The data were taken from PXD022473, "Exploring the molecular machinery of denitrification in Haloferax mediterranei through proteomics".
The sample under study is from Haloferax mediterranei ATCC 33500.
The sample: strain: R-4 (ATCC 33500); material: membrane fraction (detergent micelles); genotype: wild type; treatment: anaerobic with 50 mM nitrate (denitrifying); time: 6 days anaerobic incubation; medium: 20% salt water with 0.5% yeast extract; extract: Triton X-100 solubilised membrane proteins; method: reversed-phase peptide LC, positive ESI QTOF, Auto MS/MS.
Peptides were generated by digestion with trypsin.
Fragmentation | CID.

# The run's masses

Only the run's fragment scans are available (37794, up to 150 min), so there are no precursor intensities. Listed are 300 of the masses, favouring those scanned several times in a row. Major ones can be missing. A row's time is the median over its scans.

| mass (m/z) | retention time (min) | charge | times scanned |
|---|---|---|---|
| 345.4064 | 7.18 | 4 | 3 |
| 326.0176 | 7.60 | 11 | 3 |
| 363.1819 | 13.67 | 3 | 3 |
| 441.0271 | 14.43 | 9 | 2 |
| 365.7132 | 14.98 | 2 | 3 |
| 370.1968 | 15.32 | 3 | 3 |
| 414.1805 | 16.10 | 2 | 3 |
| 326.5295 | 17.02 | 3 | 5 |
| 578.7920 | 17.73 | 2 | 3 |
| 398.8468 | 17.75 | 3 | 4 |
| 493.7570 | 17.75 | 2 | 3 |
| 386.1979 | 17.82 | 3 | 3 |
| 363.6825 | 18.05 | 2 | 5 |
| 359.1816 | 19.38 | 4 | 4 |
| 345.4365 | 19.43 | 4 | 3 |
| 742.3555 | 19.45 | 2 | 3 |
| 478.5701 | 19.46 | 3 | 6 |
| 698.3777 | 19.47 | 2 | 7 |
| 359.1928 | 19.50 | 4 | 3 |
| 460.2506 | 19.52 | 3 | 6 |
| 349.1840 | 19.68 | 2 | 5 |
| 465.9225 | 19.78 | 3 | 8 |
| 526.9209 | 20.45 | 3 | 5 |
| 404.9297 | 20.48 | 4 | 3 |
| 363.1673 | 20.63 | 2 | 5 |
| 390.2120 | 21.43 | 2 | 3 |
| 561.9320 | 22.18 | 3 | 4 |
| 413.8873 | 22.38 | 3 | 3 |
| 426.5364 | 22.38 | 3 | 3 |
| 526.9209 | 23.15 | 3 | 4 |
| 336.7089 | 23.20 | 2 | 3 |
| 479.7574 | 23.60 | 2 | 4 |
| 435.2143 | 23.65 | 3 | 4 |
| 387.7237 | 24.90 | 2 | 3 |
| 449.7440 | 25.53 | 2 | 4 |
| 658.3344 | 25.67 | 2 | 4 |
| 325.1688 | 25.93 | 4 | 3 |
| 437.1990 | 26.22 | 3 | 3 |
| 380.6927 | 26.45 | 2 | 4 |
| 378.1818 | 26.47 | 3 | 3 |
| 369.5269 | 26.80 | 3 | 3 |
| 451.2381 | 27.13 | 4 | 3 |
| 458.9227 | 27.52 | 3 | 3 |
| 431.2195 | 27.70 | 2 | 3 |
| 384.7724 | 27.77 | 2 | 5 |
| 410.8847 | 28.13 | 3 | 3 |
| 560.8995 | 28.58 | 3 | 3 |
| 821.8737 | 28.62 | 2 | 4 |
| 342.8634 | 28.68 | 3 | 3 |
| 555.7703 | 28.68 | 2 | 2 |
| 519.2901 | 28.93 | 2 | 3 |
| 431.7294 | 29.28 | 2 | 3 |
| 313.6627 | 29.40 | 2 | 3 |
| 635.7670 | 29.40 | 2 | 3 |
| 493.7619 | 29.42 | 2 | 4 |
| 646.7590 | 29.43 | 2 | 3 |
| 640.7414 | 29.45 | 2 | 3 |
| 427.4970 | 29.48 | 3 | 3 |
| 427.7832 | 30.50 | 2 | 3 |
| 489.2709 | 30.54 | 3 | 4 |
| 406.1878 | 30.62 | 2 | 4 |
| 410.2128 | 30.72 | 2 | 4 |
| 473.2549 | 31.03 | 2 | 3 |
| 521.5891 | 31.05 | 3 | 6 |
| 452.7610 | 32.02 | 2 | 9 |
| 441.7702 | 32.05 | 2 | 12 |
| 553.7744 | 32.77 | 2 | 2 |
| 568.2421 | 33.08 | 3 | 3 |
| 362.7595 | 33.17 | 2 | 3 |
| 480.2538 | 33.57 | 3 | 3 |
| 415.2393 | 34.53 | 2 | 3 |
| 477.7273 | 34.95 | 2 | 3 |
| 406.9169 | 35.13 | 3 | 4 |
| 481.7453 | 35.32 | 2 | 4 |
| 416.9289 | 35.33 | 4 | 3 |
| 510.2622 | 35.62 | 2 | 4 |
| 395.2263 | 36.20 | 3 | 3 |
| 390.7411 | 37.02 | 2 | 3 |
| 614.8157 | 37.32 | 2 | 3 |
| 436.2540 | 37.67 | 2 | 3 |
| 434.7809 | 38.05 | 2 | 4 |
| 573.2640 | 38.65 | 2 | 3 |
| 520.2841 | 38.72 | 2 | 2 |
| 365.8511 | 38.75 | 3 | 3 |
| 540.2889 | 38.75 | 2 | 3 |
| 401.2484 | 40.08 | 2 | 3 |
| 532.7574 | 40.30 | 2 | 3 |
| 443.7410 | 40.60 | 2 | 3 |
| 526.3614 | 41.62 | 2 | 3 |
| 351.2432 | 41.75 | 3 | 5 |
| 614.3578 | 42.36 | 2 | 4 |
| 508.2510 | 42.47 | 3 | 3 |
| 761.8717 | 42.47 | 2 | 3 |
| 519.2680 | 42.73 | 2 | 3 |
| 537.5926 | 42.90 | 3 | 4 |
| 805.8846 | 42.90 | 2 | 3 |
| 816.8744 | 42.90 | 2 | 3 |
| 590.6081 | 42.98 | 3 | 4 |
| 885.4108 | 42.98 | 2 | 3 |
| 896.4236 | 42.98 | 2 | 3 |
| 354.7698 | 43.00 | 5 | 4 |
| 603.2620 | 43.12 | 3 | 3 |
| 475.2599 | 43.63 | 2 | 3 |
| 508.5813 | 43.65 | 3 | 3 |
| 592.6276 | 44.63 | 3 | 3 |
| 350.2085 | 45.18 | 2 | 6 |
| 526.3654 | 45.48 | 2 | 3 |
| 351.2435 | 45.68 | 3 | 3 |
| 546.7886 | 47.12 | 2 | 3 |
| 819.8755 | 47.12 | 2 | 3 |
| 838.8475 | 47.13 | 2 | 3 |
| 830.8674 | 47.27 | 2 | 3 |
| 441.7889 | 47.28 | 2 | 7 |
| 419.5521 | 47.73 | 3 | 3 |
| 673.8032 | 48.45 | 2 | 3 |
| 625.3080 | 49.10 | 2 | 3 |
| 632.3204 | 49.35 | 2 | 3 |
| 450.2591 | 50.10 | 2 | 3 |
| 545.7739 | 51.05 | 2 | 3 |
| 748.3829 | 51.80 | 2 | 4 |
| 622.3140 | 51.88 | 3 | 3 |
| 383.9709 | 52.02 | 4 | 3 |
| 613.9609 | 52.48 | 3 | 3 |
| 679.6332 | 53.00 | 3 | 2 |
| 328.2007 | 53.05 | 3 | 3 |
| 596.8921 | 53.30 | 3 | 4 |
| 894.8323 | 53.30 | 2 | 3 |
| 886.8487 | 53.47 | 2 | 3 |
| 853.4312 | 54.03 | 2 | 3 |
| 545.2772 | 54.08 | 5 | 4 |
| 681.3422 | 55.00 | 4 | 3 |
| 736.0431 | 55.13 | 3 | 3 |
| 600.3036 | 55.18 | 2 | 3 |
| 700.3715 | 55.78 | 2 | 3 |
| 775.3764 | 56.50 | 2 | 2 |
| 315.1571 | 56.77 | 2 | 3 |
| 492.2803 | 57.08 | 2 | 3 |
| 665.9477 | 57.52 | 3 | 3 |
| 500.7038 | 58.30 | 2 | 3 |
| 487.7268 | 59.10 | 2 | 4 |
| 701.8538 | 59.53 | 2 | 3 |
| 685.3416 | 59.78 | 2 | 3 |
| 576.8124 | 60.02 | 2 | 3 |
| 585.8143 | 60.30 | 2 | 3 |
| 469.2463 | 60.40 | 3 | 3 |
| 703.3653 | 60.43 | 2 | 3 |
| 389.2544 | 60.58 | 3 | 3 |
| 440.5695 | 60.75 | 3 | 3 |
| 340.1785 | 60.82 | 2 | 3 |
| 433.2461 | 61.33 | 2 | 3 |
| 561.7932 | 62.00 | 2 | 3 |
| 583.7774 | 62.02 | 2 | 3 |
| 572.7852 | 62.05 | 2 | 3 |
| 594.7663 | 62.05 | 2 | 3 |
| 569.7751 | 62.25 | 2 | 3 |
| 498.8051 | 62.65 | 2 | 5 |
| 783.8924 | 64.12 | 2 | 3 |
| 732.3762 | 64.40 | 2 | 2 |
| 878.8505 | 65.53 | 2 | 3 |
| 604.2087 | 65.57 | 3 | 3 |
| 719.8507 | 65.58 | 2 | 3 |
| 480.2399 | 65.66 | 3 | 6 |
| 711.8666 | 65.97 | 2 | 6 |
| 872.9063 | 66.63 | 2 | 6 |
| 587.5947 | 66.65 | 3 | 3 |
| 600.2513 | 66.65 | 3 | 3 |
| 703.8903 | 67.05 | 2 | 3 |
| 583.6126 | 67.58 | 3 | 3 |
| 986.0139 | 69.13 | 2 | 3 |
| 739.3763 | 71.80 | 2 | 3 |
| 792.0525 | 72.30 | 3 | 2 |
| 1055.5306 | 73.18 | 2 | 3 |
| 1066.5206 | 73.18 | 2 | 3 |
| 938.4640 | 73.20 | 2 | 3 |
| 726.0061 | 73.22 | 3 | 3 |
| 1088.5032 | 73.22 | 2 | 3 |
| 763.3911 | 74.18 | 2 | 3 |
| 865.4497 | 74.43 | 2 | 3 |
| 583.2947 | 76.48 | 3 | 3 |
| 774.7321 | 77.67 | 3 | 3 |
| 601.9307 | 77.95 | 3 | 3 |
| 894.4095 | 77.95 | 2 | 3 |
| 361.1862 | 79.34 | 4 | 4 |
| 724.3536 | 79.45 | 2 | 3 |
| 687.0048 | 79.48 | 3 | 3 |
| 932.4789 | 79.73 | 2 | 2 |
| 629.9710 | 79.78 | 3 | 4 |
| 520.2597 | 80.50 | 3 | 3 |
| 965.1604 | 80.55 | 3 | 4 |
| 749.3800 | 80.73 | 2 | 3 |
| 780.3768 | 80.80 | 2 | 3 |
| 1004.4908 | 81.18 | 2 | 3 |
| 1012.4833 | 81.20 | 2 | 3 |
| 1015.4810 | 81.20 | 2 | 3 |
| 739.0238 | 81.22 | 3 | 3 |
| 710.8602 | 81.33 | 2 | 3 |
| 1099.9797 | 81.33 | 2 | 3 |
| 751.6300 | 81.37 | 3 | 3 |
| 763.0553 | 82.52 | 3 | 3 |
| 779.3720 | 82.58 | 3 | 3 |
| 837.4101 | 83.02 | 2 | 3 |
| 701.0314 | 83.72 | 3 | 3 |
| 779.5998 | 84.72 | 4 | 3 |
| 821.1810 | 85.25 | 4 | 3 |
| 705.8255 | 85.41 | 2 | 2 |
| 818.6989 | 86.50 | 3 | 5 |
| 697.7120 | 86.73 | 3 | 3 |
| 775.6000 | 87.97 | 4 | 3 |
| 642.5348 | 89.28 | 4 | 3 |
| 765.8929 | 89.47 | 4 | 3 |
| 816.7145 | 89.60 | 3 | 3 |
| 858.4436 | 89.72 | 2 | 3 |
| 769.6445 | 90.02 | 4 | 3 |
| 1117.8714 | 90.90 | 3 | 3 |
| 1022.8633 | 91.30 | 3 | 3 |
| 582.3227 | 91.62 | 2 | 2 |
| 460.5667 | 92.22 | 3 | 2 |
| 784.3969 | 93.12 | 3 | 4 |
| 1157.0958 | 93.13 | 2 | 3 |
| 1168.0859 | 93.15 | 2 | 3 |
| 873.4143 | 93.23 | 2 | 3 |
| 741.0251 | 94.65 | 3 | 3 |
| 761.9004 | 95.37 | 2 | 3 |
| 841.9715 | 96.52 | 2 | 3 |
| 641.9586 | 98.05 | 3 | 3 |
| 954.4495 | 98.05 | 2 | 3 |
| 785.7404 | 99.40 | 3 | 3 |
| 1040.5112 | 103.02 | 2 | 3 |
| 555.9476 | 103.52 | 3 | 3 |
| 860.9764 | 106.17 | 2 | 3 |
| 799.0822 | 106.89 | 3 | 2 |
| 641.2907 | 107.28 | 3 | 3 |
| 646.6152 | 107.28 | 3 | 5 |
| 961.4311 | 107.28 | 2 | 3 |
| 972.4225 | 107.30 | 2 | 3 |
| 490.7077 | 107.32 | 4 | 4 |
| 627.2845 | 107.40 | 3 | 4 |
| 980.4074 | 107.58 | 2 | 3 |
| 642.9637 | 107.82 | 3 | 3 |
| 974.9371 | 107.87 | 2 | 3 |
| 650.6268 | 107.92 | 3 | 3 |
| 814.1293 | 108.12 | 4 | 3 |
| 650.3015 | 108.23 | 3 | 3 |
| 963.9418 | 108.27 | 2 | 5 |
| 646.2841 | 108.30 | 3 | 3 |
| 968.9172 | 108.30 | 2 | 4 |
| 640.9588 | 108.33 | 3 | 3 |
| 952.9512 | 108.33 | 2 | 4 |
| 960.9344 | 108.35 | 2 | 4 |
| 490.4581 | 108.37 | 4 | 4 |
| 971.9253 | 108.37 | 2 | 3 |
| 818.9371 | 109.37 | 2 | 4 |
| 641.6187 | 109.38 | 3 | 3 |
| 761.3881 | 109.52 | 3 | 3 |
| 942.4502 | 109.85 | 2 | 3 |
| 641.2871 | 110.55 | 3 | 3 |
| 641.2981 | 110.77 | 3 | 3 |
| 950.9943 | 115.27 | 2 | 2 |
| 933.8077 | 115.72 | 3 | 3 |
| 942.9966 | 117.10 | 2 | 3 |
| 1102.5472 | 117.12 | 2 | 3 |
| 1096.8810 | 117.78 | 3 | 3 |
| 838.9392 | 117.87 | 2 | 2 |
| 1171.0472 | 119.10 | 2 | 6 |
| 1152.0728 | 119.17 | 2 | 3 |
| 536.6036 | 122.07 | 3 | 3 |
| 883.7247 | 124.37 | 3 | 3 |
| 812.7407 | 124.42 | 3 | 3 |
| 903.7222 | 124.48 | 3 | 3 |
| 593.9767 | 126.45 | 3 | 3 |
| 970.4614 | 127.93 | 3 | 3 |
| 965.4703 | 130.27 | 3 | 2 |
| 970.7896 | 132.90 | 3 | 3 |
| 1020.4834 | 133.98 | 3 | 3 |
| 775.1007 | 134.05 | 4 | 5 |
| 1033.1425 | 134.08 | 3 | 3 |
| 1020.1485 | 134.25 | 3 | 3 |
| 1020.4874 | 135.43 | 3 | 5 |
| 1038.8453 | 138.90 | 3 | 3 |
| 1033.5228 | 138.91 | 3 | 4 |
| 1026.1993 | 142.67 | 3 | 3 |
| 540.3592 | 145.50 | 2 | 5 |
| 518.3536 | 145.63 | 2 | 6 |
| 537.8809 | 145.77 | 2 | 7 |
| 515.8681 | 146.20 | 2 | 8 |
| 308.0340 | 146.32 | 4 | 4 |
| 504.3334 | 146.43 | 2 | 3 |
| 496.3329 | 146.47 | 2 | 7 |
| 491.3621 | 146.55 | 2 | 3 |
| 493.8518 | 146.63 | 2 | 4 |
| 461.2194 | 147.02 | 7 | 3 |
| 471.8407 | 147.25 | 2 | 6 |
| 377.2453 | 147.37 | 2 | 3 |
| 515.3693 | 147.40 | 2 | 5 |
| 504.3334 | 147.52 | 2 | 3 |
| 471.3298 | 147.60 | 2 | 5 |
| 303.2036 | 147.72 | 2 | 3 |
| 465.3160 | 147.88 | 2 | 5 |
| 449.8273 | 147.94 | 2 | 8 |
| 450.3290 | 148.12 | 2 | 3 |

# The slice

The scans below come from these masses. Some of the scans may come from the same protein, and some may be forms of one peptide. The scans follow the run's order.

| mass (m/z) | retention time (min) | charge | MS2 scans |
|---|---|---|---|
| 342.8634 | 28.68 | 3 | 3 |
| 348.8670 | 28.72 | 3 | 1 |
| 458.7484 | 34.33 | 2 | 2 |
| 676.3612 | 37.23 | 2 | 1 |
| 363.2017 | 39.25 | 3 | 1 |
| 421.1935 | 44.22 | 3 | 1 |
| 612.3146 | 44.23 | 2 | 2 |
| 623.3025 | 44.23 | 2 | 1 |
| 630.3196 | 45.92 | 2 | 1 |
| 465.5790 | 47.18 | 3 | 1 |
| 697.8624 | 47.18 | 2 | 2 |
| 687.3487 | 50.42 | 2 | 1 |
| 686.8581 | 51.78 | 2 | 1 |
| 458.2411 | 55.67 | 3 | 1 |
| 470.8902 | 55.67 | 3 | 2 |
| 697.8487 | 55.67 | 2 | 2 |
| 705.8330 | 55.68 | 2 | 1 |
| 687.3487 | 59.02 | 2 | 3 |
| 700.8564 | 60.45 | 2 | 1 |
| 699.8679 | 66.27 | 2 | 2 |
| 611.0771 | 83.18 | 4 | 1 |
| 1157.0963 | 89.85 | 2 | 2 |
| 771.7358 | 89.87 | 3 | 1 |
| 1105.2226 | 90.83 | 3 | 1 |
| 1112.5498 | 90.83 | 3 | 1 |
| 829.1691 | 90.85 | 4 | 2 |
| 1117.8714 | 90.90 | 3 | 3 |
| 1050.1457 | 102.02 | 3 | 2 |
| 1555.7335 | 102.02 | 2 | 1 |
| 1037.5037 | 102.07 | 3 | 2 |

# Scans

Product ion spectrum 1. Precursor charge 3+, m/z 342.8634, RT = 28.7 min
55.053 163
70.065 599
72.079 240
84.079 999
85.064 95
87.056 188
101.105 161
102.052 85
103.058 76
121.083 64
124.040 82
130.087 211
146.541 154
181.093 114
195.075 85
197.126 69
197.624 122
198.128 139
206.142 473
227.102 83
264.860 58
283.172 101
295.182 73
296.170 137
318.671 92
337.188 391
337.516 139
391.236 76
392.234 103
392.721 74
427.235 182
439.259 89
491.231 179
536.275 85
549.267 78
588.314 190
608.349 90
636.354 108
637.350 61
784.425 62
Hits: none found

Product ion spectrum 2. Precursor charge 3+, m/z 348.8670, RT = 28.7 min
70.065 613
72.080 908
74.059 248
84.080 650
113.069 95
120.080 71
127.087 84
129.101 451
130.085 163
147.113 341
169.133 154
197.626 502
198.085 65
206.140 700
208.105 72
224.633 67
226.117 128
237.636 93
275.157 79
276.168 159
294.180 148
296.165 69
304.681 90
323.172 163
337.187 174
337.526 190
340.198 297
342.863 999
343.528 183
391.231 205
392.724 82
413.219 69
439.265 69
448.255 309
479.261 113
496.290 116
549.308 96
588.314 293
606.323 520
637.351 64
Hits:
* KNPVGTGPFK: 99%
Source protein: ABC transporter substrate-binding protein (oppA, I3R270)
Peak annotations: 70.07 = immonium P | 72.08 = immonium V | 74.06 = y(1)++ | 84.08 = immonium K-NH3 | 113.07 = b(2)-H2O++ | 120.08 = immonium F | 129.10 = y(1)-H2O | 130.09 = y(1)-NH3 | 147.11 = y(1) | 224.63 = y(4)++ | 226.12 = b(2)-NH3 | 275.16 = y(5)++ | 276.17 = y(2)-H2O | 294.18 = y(2) | 323.17 = b(3)-NH3 | 340.20 = b(3) | 342.86 = precursor-H2O+++ | 391.23 = y(3) | 392.72 = y(8)-H2O++ | 439.27 = b(4) | 448.26 = y(4) | 479.26 = b(5)-NH3 | 496.29 = b(5) | 549.31 = y(5) | 588.31 = y(6)-H2O | 606.32 = y(6)

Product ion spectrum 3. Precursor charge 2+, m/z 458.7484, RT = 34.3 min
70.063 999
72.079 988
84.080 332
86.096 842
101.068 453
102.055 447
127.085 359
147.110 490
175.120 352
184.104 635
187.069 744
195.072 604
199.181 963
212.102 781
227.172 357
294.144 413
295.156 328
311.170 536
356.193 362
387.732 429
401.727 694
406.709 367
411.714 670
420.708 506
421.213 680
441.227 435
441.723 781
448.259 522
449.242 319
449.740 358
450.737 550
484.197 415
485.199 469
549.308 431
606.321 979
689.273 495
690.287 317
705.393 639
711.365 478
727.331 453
Compared with scan 2, this peptide measures about 128.10 Da lighter. Shared peaks include that scan's y(1), y(4), y(5) and y(6). Shifted by that mass: scan 2's b(3) to 212.10 (b(2) here), b(4) to 311.17 (b(3) here).
Hits:
* NPVGTGPFK: 99%
Source protein: ABC transporter substrate-binding protein (oppA, I3R270)
Peak annotations: 70.06 = immonium P | 72.08 = immonium V | 84.08 = immonium K-NH3 | 147.11 = y(1) | 212.10 = b(2) | 294.14 = b(3)-NH3 | 295.16 = y(6)-NH3++ | 311.17 = b(3) | 401.73 = y(8)++ | 448.26 = y(4) | 449.74 = precursor-H2O++ | 549.31 = y(5) | 606.32 = y(6) | 705.39 = y(7)

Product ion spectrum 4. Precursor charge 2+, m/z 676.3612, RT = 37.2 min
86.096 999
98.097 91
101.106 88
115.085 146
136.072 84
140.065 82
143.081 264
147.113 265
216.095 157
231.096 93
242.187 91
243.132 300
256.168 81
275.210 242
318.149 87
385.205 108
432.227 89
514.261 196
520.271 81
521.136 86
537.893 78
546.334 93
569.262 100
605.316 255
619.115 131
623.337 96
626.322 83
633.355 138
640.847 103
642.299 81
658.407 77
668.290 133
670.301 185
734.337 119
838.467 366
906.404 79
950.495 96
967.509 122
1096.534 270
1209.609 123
Hits:
* AAIEEYGTELKK: 99%
Source protein: ABC transporter substrate-binding protein (oppA, I3R270)
Peak annotations: 86.10 = immonium L/I | 115.09 = a(2) | 143.08 = b(2) | 147.11 = y(1) | 231.10 = int(TE) | 242.19 = int(LK) | 256.17 = b(3) | 275.21 = y(2) | 385.21 = b(4) | 514.26 = b(5) | 605.32 = y(10)++ | 640.85 = y(11)++ | 734.34 = b(7) | 838.47 = y(7) | 950.50 = y(8)-NH3 | 967.51 = y(8) | 1096.53 = y(9)

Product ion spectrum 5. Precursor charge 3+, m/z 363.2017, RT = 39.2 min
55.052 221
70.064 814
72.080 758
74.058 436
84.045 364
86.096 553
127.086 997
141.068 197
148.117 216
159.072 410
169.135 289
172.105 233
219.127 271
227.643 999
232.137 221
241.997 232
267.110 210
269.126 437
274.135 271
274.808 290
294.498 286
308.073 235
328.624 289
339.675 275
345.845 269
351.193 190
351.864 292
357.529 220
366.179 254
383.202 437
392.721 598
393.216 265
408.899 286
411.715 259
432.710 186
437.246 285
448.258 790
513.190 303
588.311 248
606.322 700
Hits: unassigned

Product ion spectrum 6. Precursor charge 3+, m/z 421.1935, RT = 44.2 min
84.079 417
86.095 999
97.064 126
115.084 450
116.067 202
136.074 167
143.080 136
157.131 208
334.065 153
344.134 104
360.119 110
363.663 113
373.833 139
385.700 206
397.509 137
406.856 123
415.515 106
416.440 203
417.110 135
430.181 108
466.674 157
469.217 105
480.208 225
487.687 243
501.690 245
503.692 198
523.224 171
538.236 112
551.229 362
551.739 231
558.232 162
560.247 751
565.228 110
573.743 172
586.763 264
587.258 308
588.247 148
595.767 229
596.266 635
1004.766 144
Hits: not identified

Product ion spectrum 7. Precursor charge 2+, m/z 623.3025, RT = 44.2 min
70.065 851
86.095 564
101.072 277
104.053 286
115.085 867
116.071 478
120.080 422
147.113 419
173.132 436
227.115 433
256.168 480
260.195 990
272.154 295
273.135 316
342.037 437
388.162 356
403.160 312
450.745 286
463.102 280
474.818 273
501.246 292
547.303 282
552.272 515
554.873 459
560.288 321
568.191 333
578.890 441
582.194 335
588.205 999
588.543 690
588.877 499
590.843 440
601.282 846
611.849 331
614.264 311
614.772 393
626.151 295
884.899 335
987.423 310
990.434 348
Compared with scan 4, the neutral mass is about 106.12 Da lighter. Shared peaks include scan 4's b(3) and y(1). Shifted by that mass: scan 4's y(9) to 990.43 (y(8) here).
Hits:
* AAIEEYGTELK + a sodium ion in place of a proton (+21.982 Da) (site open): 90%
Source protein: ABC transporter substrate-binding protein (oppA, I3R270)
Peak annotations: 86.10 = immonium L/I | 115.09 = a(2) | 147.11 = y(1) | 256.17 = b(3) | 260.20 = y(2) | 547.30 = y(5) | 552.27 = y(9)++ | 990.43 = y(8)

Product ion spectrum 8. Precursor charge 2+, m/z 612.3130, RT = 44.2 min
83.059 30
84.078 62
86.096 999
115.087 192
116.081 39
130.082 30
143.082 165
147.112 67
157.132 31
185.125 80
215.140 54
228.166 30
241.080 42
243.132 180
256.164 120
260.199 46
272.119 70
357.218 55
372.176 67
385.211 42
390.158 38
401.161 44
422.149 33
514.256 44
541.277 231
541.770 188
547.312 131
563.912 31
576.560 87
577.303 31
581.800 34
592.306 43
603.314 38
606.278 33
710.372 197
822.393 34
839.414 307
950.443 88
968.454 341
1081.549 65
Relative to scan 7, the neutral mass is about 21.98 Da lighter. Shared peaks include scan 7's b(3), y(1), y(2) and y(5). Shifted by that mass, divided by the ion's charge: scan 7's y(8) to 968.45, y(9)++ to 541.28.
Hits:
* AAIEEYGTELK: 99%
Source protein: ABC transporter substrate-binding protein (oppA, I3R270)
Peak annotations: 86.10 = immonium L/I | 115.09 = a(2) | 143.08 = b(2) | 147.11 = y(1) | 228.17 = a(3) | 256.16 = b(3) | 260.20 = y(2) | 372.18 = int(IEE) | 385.21 = b(4) | 514.26 = b(5) | 541.28 = y(9)++ | 547.31 = y(5) | 603.31 = precursor-H2O++ | 710.37 = y(6) | 822.39 = y(7)-NH3 | 839.41 = y(7) | 950.44 = y(8)-H2O | 968.45 = y(8) | 1081.55 = y(9)

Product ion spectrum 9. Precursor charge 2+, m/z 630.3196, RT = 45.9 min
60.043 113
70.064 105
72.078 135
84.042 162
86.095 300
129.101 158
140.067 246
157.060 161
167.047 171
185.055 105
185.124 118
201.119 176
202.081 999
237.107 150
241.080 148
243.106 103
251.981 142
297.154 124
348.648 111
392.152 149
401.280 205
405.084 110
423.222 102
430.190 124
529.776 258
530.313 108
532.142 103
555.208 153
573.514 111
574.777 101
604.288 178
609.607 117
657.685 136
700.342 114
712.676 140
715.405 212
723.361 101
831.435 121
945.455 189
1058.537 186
Hits:
* SNLDDANEIIR: 99%
Source protein: ABC transporter substrate-binding protein (oppA, I3R270)
Peak annotations: 60.04 = immonium S | 84.04 = immonium E-H2O | 86.10 = immonium L/I | 185.06 = b(2)-NH3 | 202.08 = b(2) | 297.15 = b(3)-H2O | 401.28 = y(3) | 430.19 = b(4) | 529.78 = y(9)++ | 715.41 = y(6) | 945.46 = y(8) | 1058.54 = y(9)

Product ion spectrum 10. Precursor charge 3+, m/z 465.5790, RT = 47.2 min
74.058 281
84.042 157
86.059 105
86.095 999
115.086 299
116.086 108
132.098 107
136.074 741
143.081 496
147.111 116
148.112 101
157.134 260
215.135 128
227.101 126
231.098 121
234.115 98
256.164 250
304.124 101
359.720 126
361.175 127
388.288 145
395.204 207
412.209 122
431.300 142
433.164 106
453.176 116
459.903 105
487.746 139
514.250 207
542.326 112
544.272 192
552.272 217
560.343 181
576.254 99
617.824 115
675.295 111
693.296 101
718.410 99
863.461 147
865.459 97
Compared with scan 4, the neutral mass is about 43.01 Da heavier. Recurring here: that scan's b(2), b(3), b(5) and y(1).
Hits:
* AAIEEYGTELK(+43.01)K: 75%
* AAIEEYGTELKK(+43.01): 15%
These differ only in where the modification sits.
Source protein: ABC transporter substrate-binding protein (oppA, I3R270)
Peak annotations (first sequence): 86.10 = immonium L/I | 115.09 = a(2) | 136.07 = immonium Y | 143.08 = b(2) | 147.11 = y(1) | 231.10 = int(TE) | 256.16 = b(3) | 431.30 = y(3) | 459.90 = precursor-NH3+++ | 514.25 = b(5) | 542.33 = y(4)-H2O | 560.34 = y(4) | 617.82 = y(10)-H2O++ | 718.41 = y(6) | 863.46 = y(7)-H2O

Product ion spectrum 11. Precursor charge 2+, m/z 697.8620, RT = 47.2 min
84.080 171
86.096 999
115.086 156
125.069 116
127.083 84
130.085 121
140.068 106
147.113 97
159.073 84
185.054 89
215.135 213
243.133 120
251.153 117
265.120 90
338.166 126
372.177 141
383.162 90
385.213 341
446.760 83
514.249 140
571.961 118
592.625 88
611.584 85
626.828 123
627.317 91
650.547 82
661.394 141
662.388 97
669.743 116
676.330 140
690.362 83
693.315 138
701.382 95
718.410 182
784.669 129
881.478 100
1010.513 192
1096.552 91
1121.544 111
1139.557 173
Relative to scan 4, the neutral mass is about 43.00 Da heavier. Recurring here: that scan's b(4), b(5) and y(1). Shifted by that mass, divided by the ion's charge: that scan's y(7) to 881.48, y(8) to 1010.51, y(9) to 1139.56, y(10)++ to 626.83.
Hits:
* AAIEEYGTELK(+43.01)K: 80%
Source protein: ABC transporter substrate-binding protein (oppA, I3R270), if the peptide is right
Peak annotations: 84.08 = immonium K-NH3 | 86.10 = immonium L/I | 115.09 = a(2) | 125.07 = b(2)-H2O | 130.09 = y(1)-NH3 | 147.11 = y(1) | 243.13 = int(IE) | 372.18 = int(IEE) | 385.21 = b(4) | 514.25 = b(5) | 626.83 = y(10)++ | 661.39 = y(5) | 701.38 = y(6)-NH3 | 718.41 = y(6) | 881.48 = y(7) | 1010.51 = y(8) | 1121.54 = y(9)-H2O | 1139.56 = y(9)

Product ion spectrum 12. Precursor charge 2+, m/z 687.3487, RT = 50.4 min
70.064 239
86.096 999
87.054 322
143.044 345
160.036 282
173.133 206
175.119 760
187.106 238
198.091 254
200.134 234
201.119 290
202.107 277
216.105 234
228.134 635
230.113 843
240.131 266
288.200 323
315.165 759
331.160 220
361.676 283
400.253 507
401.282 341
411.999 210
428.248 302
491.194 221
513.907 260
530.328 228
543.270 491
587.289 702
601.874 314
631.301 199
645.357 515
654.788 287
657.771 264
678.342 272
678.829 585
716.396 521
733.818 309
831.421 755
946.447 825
Hits:
* LSNLDDAN(+0.98)EIIR: 99%
Source protein: ABC transporter substrate-binding protein (oppA, I3R270)
Peak annotations: 86.10 = immonium L/I | 87.05 = immonium N | 175.12 = y(1) | 228.13 = int(NL) | 288.20 = y(2) | 315.17 = b(3) | 400.25 = a(4) | 401.28 = y(3) | 428.25 = b(4) | 530.33 = y(4) | 543.27 = b(5) | 587.29 = y(10)++ | 645.36 = y(5) | 678.34 = precursor-H2O++ | 678.83 = precursor-NH3++ | 716.40 = y(6) | 831.42 = y(7) | 946.45 = y(8)

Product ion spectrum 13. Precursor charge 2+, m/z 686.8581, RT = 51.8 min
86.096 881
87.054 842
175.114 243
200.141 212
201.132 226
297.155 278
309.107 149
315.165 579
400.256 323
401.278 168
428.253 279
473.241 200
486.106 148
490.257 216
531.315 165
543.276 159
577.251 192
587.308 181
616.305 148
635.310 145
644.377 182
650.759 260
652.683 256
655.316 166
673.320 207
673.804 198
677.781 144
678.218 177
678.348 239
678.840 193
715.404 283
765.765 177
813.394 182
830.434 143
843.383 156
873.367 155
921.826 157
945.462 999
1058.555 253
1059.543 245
Relative to scan 12, the neutral mass is about 0.98 Da lighter. The peaks in common include that scan's b(3), b(4) and b(5). Moved by the same mass: scan 12's y(5) to 644.38, y(6) to 715.40, y(7) to 830.43, y(8) to 945.46.
Hits:
* LSNLDDANEIIR: 99%
Source protein: ABC transporter substrate-binding protein (oppA, I3R270)
Peak annotations: 86.10 = immonium L/I | 87.05 = immonium N | 297.16 = b(3)-H2O | 315.17 = b(3) | 400.26 = a(4) | 428.25 = b(4) | 473.24 = y(8)++ | 543.28 = b(5) | 644.38 = y(5) | 678.35 = precursor-NH3++ | 715.40 = y(6) | 813.39 = y(7)-NH3 | 830.43 = y(7) | 843.38 = b(8) | 945.46 = y(8) | 1058.56 = y(9)

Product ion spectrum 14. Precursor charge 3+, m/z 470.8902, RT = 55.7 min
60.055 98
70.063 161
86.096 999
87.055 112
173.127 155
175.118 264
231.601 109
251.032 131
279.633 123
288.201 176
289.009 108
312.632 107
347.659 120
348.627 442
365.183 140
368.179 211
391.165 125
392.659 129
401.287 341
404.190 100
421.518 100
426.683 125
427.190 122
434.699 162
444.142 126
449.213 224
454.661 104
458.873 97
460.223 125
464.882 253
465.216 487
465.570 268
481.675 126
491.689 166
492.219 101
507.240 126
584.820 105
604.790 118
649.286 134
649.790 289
Hits:
* LSNLDDANEIIR plus a calcium ion in place of two protons (+37.947 Da), site not determined: 40%
Source protein: ABC transporter substrate-binding protein (oppA, I3R270), if the peptide is right
Peak annotations: 86.10 = immonium L/I | 87.06 = immonium N | 173.13 = a(2) | 175.12 = y(1) | 288.20 = y(2) | 401.29 = y(3) | 434.70 = y(7)++ | 464.88 = precursor-H2O+++ | 465.22 = precursor-NH3+++ | 649.29 = y(11)++

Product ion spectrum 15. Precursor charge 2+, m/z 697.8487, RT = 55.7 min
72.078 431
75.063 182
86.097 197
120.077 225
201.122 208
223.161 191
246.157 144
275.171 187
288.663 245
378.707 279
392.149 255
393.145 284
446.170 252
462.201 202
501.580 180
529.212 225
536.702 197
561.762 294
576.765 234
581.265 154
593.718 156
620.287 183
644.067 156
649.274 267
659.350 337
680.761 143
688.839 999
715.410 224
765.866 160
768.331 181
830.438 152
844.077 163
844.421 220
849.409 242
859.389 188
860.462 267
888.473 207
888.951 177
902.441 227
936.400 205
Hits:
* LSNLDDANEIIR + a sodium ion in place of a proton (+21.982 Da) (site open): 40%
Source protein: ABC transporter substrate-binding protein (oppA, I3R270), if the peptide is right
Peak annotations: 86.10 = immonium L/I | 201.12 = b(2) | 688.84 = precursor-H2O++ | 715.41 = y(6) | 830.44 = y(7)

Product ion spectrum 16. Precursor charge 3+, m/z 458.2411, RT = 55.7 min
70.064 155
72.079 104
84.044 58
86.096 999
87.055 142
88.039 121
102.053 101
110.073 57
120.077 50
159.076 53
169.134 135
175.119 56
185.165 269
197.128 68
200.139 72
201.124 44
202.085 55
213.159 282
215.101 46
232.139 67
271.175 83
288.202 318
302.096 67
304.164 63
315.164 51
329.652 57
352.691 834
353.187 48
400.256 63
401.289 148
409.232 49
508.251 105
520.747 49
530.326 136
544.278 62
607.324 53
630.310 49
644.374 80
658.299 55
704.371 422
Compared with scan 12, the neutral mass is about 0.98 Da lighter. Shared peaks include that scan's b(3), y(1), y(2), y(3) and y(4). Shifted by that mass: that scan's y(5) to 644.37.
Hits:
* LSNLDDANEIIR: 99%
Source protein: ABC transporter substrate-binding protein (oppA, I3R270)
Peak annotations: 84.04 = immonium E-H2O | 86.10 = immonium L/I | 87.06 = immonium N | 88.04 = immonium D | 102.05 = immonium E | 175.12 = y(1) | 201.12 = b(2) | 271.18 = y(2)-NH3 | 288.20 = y(2) | 302.10 = int(DDA) | 315.16 = b(3) | 401.29 = y(3) | 530.33 = y(4) | 630.31 = y(11)++ | 644.37 = y(5) | 658.30 = b(6)

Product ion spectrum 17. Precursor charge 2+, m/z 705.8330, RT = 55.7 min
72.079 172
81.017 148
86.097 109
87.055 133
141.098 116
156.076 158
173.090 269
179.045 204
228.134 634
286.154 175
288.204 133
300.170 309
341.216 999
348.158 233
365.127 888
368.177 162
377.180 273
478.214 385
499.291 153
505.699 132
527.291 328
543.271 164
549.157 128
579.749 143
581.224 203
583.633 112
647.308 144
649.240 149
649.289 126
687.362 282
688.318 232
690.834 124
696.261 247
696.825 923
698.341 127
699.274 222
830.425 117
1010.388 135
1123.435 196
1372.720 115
Hits: not identified

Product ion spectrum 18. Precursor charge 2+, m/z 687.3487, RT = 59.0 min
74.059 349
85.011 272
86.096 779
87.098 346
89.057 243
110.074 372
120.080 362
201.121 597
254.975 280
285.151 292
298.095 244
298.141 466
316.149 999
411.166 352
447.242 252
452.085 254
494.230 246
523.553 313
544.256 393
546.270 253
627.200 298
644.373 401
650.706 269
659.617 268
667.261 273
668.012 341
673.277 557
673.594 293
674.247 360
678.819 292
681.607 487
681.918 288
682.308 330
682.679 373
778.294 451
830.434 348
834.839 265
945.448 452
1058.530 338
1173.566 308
Relative to scan 13, the neutral mass is about 0.98 Da heavier. Recurring here: scan 13's y(5), y(7) and y(8). Shifted by that mass: scan 13's b(3) to 316.15, b(5) to 544.26.
Hits:
* LSN(+0.98)LDDANEIIR: 70%
Source protein: ABC transporter substrate-binding protein (oppA, I3R270), if the peptide is right
Peak annotations: 86.10 = immonium L/I | 201.12 = b(2) | 298.14 = b(3)-H2O | 316.15 = b(3) | 544.26 = b(5) | 644.37 = y(5) | 678.82 = precursor-NH3++ | 830.43 = y(7) | 945.45 = y(8) | 1058.53 = y(9) | 1173.57 = y(10)

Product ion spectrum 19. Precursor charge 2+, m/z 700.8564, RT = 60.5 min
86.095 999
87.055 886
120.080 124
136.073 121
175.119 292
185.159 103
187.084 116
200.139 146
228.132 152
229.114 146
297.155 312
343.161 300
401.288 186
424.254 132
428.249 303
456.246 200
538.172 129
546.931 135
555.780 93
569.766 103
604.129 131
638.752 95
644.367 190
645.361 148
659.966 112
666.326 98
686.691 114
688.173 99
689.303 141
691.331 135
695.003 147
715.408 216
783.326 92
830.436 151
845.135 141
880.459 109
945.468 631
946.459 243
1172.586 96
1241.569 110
Compared with scan 13, this peptide measures about 28.00 Da heavier. Recurring here: scan 13's y(5), y(6), y(7) and y(8). Shifted by that mass: scan 13's b(3) to 343.16, b(4) to 456.25.
Hits:
* (+27.99)-LSNLDDANEIIR: 75%
* LS(+27.99)NLDDANEIIR: 15%
These differ only in where the modification sits.
Source protein: ABC transporter substrate-binding protein (oppA, I3R270)
Peak annotations (first sequence): 86.10 = immonium L/I | 87.06 = immonium N | 175.12 = y(1) | 200.14 = int(NL-CO) | 228.13 = int(NL) | 229.11 = b(2) | 343.16 = b(3) | 401.29 = y(3) | 428.25 = a(4) | 456.25 = b(4) | 644.37 = y(5) | 715.41 = y(6) | 830.44 = y(7) | 945.47 = y(8) | 1172.59 = y(10)

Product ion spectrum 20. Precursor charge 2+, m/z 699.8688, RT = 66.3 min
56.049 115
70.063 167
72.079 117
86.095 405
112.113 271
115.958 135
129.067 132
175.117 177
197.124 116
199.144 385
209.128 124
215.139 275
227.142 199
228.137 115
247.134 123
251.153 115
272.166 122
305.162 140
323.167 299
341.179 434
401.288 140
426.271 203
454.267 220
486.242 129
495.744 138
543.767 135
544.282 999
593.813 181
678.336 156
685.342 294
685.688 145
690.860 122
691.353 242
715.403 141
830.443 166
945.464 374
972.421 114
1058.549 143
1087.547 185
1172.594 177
Compared with scan 13, this peptide measures about 26.02 Da heavier. Recurring here: scan 13's y(6), y(7), y(8) and y(9). Moved by the same mass: scan 13's b(3) to 341.18, b(4) to 454.27.
Hits:
* (+26.02)-LSNLDDANEIIR: 85%
Source protein: ABC transporter substrate-binding protein (oppA, I3R270)
Peak annotations: 86.10 = immonium L/I | 112.11 = a(1) | 175.12 = y(1) | 199.14 = a(2) | 209.13 = b(2)-H2O | 227.14 = b(2) | 228.14 = int(NL) | 323.17 = b(3)-H2O | 341.18 = b(3) | 401.29 = y(3) | 426.27 = a(4) | 454.27 = b(4) | 690.86 = precursor-H2O++ | 691.35 = precursor-NH3++ | 715.40 = y(6) | 830.44 = y(7) | 945.46 = y(8) | 1058.55 = y(9) | 1172.59 = y(10)

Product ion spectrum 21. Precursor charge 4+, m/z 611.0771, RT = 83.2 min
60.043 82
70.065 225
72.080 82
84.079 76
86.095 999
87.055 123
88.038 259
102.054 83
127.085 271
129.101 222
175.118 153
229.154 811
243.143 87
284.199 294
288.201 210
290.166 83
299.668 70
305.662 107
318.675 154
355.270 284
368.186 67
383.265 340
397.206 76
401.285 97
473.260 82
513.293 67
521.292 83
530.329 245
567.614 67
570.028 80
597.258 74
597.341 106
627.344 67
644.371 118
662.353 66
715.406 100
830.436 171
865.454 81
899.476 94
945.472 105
Hits:
* KNPVGTGPFK(+43.01)LSNLDDANEIIR: 35%
Source protein: ABC transporter substrate-binding protein (oppA, I3R270), if the peptide is right
Peak annotations: 70.07 = immonium P | 72.08 = immonium V | 86.10 = immonium L/I | 87.06 = immonium N | 88.04 = immonium D | 102.05 = immonium E | 175.12 = y(1) | 243.14 = b(2) | 288.20 = y(2) | 290.17 = b(6)-H2O++ | 318.68 = b(7)-H2O++ | 401.29 = y(3) | 530.33 = y(4) | 597.34 = b(6) | 627.34 = y(5)-NH3 | 644.37 = y(5) | 715.41 = y(6) | 830.44 = y(7) | 899.48 = b(17)++ | 945.47 = y(8)

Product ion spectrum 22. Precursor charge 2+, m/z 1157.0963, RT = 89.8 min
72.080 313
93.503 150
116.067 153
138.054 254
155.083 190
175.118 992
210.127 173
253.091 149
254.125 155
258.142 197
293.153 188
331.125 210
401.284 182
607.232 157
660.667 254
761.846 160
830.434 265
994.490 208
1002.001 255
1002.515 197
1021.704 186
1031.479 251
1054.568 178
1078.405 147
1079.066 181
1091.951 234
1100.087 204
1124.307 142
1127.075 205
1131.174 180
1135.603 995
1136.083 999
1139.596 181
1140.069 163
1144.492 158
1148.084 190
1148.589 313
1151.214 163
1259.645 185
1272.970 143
Hits: no peptide assigned

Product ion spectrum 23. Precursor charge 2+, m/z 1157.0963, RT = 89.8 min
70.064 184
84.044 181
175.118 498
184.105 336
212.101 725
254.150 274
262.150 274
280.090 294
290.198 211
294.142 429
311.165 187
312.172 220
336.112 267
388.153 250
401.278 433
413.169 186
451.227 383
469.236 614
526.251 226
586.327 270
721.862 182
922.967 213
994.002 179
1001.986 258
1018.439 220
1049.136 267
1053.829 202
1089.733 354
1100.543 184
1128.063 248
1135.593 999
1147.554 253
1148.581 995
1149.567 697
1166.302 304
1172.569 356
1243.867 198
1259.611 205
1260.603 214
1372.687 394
Hits:
* NPVGTGPFK(+43.01)LSNLDDANEIIR: 35%
Source protein: ABC transporter substrate-binding protein (oppA, I3R270), if the peptide is right
Peak annotations: 70.06 = immonium P | 84.04 = immonium E-H2O | 175.12 = y(1) | 184.11 = a(2) | 212.10 = b(2) | 294.14 = b(3)-NH3 | 311.17 = b(3) | 401.28 = y(3) | 451.23 = b(5)-H2O | 469.24 = b(5) | 526.25 = b(6) | 922.97 = y(16)++ | 1001.99 = y(18)++ | 1148.58 = precursor-NH3++ | 1172.57 = y(10) | 1259.61 = y(11) | 1372.69 = y(12)

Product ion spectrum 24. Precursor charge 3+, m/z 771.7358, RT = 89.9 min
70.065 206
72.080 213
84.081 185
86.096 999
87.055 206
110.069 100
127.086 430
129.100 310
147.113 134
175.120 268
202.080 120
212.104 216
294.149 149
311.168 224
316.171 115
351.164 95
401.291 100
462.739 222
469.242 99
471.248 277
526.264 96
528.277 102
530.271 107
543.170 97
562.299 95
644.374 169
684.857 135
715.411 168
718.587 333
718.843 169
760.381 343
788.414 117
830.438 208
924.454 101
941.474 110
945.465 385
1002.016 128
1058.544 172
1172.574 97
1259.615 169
Compared with scan 13, this peptide measures about 940.48 Da heavier. The peaks in common include scan 13's y(5), y(6), y(7), y(8) and y(9).
Hits:
* NPVGTGPFK(+43.01)LSNLDDANEIIR: 90%
Source protein: ABC transporter substrate-binding protein (oppA, I3R270)
Peak annotations: 70.07 = immonium P | 72.08 = immonium V | 86.10 = immonium L/I | 87.06 = a(1) | 175.12 = y(1) | 202.08 = int(SN) | 212.10 = b(2) | 294.15 = b(3)-NH3 | 311.17 = b(3) | 351.16 = b(4)-NH3 | 401.29 = y(3) | 462.74 = b(9)-NH3++ | 469.24 = b(5) | 471.25 = b(9)++ | 526.26 = b(6) | 562.30 = b(11)-H2O++ | 644.37 = y(5) | 684.86 = b(13)++ | 715.41 = y(6) | 830.44 = y(7) | 924.45 = b(9)-NH3 | 941.47 = b(9) | 945.47 = y(8) | 1002.02 = y(18)++ | 1058.54 = y(9) | 1172.57 = y(10) | 1259.62 = y(11)

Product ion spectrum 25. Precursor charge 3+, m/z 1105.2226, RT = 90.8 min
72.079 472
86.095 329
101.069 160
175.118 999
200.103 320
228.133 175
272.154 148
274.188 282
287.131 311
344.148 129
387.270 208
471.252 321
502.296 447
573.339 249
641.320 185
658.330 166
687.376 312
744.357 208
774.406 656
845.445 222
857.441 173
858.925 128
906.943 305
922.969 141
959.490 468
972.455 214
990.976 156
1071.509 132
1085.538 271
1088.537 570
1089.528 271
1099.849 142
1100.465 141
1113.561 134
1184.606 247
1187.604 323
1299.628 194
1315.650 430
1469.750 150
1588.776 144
Hits:
* AQSLASGELDIVDGLGAQSSVQVENASNADLVR: 99%
Source protein: ABC transporter substrate-binding protein (oppA, I3R270)
Peak annotations: 72.08 = immonium V | 86.10 = immonium L/I | 175.12 = y(1) | 200.10 = b(2) | 228.13 = int(VQ) | 274.19 = y(2) | 287.13 = b(3) | 387.27 = y(3) | 471.25 = b(5) | 502.30 = y(4) | 573.34 = y(5) | 658.33 = y(12)++ | 687.38 = y(6) | 744.36 = b(8) | 774.41 = y(7) | 845.45 = y(8) | 857.44 = b(9) | 858.93 = y(16)++ | 922.97 = y(18)++ | 959.49 = y(9) | 972.46 = b(10) | 1071.51 = y(10)-NH3 | 1085.54 = b(11) | 1088.54 = y(10) | 1184.61 = b(12) | 1187.60 = y(11) | 1299.63 = b(13) | 1315.65 = y(12) | 1469.75 = b(15) | 1588.78 = y(15)

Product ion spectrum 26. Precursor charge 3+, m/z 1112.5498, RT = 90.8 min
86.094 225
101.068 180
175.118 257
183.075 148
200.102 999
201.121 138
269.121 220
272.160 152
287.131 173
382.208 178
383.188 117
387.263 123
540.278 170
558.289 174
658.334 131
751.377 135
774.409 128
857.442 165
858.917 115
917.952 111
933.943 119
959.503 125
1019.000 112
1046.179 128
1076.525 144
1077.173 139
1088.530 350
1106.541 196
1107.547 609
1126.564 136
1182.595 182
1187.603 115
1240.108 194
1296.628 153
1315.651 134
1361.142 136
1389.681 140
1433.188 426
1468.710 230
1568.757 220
Hits: unassigned

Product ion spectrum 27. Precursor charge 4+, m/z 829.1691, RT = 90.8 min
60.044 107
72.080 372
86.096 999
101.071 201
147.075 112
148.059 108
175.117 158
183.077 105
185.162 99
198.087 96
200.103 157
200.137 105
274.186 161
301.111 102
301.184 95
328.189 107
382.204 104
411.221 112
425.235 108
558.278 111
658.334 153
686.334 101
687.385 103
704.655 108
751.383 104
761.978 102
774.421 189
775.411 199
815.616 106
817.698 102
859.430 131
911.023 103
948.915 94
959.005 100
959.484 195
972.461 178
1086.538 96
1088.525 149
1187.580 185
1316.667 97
Same neutral mass as scan 25, in a different charge state and at about the same time. The peaks in common include that scan's y(1), y(2), y(6), y(7), y(9), y(10), y(11) and y(12)++.
Hits:
* AQSLASGELDIVDGLGAQSSVQVENASNADLVR: 90%
Source protein: ABC transporter substrate-binding protein (oppA, I3R270)
Peak annotations: 60.04 = immonium S | 72.08 = immonium V | 86.10 = immonium L/I | 101.07 = immonium Q | 175.12 = y(1) | 183.08 = b(2)-NH3 | 200.10 = b(2) | 274.19 = y(2) | 301.11 = int(NAD) | 382.20 = b(4)-H2O | 558.28 = b(6) | 658.33 = y(12)++ | 687.39 = y(6) | 751.38 = y(14)++ | 774.42 = y(7) | 959.48 = y(9) | 972.46 = b(10) | 1088.53 = y(10) | 1187.58 = y(11)

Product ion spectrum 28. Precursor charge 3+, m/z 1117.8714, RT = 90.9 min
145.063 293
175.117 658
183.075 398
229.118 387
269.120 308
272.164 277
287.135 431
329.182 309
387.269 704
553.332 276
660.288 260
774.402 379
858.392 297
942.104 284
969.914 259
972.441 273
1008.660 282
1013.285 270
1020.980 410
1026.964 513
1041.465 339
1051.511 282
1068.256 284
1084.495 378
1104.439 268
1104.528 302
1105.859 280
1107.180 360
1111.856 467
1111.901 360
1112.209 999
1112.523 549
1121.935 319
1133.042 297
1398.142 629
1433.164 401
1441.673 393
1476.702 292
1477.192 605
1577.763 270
Hits:
* AQSLASGELDIVDGLGAQSSVQVENASNADLVR + a calcium ion in place of two protons (+37.947 Da) (site open): 40%
Source protein: ABC transporter substrate-binding protein (oppA, I3R270), if the peptide is right
Peak annotations: 175.12 = y(1) | 183.08 = b(2)-NH3 | 269.12 = b(3)-H2O | 287.14 = b(3) | 329.18 = int(QSL) | 387.27 = y(3) | 774.40 = y(7) | 1084.50 = y(21)++ | 1111.86 = precursor-H2O+++ | 1112.21 = precursor-NH3+++ | 1476.70 = y(29)++ | 1477.19 = y(29)++ isotope

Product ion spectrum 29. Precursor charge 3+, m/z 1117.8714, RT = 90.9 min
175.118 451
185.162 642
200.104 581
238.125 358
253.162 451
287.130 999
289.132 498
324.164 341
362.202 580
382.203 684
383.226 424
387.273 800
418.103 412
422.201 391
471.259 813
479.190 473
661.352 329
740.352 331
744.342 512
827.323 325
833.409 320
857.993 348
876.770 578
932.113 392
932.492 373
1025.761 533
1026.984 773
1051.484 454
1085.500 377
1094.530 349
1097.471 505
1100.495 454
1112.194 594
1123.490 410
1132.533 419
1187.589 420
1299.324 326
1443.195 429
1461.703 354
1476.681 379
Hits:
* AQSLASGELDIVDGLGAQSSVQVENASNADLVR, carrying a calcium ion in place of two protons (+37.947 Da) at an undetermined site: 40%
Source protein: ABC transporter substrate-binding protein (oppA, I3R270), if the peptide is right
Peak annotations: 175.12 = y(1) | 200.10 = b(2) | 287.13 = b(3) | 382.20 = b(4)-H2O | 387.27 = y(3) | 471.26 = b(5) | 744.34 = b(8) | 1112.19 = precursor-NH3+++ | 1187.59 = y(11) | 1476.68 = y(29)++

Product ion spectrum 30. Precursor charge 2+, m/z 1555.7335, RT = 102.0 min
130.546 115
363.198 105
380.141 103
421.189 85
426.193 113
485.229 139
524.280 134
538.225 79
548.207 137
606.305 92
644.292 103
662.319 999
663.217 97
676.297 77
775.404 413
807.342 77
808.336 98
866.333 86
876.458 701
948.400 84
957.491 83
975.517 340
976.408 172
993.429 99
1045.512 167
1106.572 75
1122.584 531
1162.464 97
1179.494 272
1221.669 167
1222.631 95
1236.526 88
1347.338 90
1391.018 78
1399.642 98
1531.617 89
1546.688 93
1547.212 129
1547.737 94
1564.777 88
Hits:
* LEANTDYWGEGPNVDEVVFVTIGQNSTR: 90%
Source protein: ABC transporter substrate-binding protein (oppA, I3R270)
Peak annotations: 363.20 = y(3) | 644.29 = b(6) | 662.32 = y(6) | 775.40 = y(7) | 807.34 = b(7) | 876.46 = y(8) | 957.49 = y(18)-H2O++ | 975.52 = y(9) | 976.41 = b(8)-NH3 | 993.43 = b(8) | 1122.58 = y(10) | 1162.46 = b(10)-NH3 | 1179.49 = b(10) | 1221.67 = y(11) | 1236.53 = b(11) | 1546.69 = b(14) | 1547.21 = precursor-NH3++ | 1564.78 = y(14)

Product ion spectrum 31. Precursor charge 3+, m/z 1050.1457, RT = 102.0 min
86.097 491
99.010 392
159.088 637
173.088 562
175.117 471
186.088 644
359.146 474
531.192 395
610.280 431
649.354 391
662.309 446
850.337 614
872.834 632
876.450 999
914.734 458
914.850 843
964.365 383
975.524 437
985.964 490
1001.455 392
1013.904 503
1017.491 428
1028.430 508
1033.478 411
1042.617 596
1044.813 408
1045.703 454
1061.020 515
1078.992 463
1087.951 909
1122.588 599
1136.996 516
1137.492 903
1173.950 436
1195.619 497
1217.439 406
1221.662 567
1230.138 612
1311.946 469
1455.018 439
Hits:
* LEANTDYWGEGPNVDEVVFVTIGQNSTR, carrying a calcium ion in place of two protons (+37.947 Da) at an undetermined site: 40%
Source protein: ABC transporter substrate-binding protein (oppA, I3R270), if the peptide is right
Peak annotations: 86.10 = immonium L/I | 175.12 = y(1) | 662.31 = y(6) | 876.45 = y(8) | 975.52 = y(9) | 1122.59 = y(10) | 1217.44 = b(10) | 1221.66 = y(11)

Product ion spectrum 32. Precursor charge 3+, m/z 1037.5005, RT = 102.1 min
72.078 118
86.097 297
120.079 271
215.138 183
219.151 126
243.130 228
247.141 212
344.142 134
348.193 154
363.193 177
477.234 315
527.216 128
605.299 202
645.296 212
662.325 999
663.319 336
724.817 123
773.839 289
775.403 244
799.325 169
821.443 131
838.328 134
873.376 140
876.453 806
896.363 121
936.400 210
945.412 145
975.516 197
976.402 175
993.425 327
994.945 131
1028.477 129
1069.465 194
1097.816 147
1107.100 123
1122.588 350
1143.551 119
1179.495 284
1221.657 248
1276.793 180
Same neutral mass as scan 30, in a different charge state and at about the same time. Recurring here: that scan's b(10), y(3), y(6), y(7), y(8), y(9), y(10) and y(11).
Hits:
* LEANTDYWGEGPNVDEVVFVTIGQNSTR: 90%
Source protein: ABC transporter substrate-binding protein (oppA, I3R270)
Peak annotations: 72.08 = immonium V | 86.10 = immonium L/I | 120.08 = immonium F | 215.14 = a(2) | 243.13 = b(2) | 247.14 = int(VF) | 344.14 = int(VDE) | 348.19 = int(FVT) | 363.19 = y(3) | 477.23 = y(4) | 605.30 = y(5) | 645.30 = y(6)-NH3 | 662.33 = y(6) | 775.40 = y(7) | 876.45 = y(8) | 975.52 = y(9) | 976.40 = b(8)-NH3 | 993.43 = b(8) | 1122.59 = y(10) | 1143.55 = y(21)-H2O++ | 1179.50 = b(10) | 1221.66 = y(11)

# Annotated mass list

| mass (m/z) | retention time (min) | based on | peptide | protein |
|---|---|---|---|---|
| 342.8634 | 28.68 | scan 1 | not assigned | - |
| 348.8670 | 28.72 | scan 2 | KNPVGTGPFK | oppA |
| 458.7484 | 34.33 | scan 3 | NPVGTGPFK | oppA |
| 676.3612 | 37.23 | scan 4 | AAIEEYGTELKK | oppA |
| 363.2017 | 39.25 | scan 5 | not assigned | - |
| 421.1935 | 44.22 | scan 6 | not assigned | - |
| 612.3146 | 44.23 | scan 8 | AAIEEYGTELK | oppA |
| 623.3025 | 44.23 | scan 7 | AAIEEYGTELK plus a sodium ion in place of a proton (+21.982 Da), site not determined | oppA |
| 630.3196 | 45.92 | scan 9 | SNLDDANEIIR | oppA |
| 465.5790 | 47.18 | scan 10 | AAIEEYGTELK(+43.01)K (site uncertain) | oppA |
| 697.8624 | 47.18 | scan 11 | AAIEEYGTELK(+43.01)K (uncertain) | oppA, if the peptide is right |
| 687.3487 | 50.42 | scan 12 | LSNLDDAN(+0.98)EIIR | oppA |
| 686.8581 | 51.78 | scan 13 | LSNLDDANEIIR | oppA |
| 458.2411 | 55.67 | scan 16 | LSNLDDANEIIR | oppA |
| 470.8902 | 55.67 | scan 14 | LSNLDDANEIIR plus a calcium ion in place of two protons (+37.947 Da), site not determined (only a guess) | oppA, if the peptide is right |
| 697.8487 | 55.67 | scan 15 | LSNLDDANEIIR + a sodium ion in place of a proton (+21.982 Da) (site open) (only a guess) | oppA, if the peptide is right |
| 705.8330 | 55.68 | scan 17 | not assigned | - |
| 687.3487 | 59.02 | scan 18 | LSN(+0.98)LDDANEIIR (uncertain) | oppA, if the peptide is right |
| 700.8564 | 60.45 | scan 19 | (+27.99)-LSNLDDANEIIR (site uncertain) | oppA |
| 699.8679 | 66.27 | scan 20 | (+26.02)-LSNLDDANEIIR | oppA |
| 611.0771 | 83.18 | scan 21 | KNPVGTGPFK(+43.01)LSNLDDANEIIR (only a guess) | oppA, if the peptide is right |
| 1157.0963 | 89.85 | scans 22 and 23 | NPVGTGPFK(+43.01)LSNLDDANEIIR (only a guess) | oppA, if the peptide is right |
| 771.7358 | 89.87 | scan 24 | NPVGTGPFK(+43.01)LSNLDDANEIIR | oppA |
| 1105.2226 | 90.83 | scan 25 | AQSLASGELDIVDGLGAQSSVQVENASNADLVR | oppA |
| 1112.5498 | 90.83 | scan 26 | not assigned | - |
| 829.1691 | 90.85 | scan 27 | AQSLASGELDIVDGLGAQSSVQVENASNADLVR | oppA |
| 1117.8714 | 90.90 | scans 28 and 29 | AQSLASGELDIVDGLGAQSSVQVENASNADLVR and a calcium ion in place of two protons (+37.947 Da), position not fixed by the fragments (only a guess) | oppA, if the peptide is right |
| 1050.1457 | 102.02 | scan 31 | LEANTDYWGEGPNVDEVVFVTIGQNSTR and a calcium ion in place of two protons (+37.947 Da), position not fixed by the fragments (only a guess) | oppA, if the peptide is right |
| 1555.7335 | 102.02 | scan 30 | LEANTDYWGEGPNVDEVVFVTIGQNSTR | oppA |
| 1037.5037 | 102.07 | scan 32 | LEANTDYWGEGPNVDEVVFVTIGQNSTR | oppA |

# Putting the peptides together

- Scans 2, 3, 4, 7, 8, 9, 10, 12, 13, 16, 19, 20, 24, 25, 27, 30 and 32: 9 peptides of ABC transporter substrate-binding protein (oppA, I3R270). These scans cover residues 212-305 of its 572 residues. Scans 11, 14, 15, 18, 21, 23, 28, 29 and 31 may belong here too.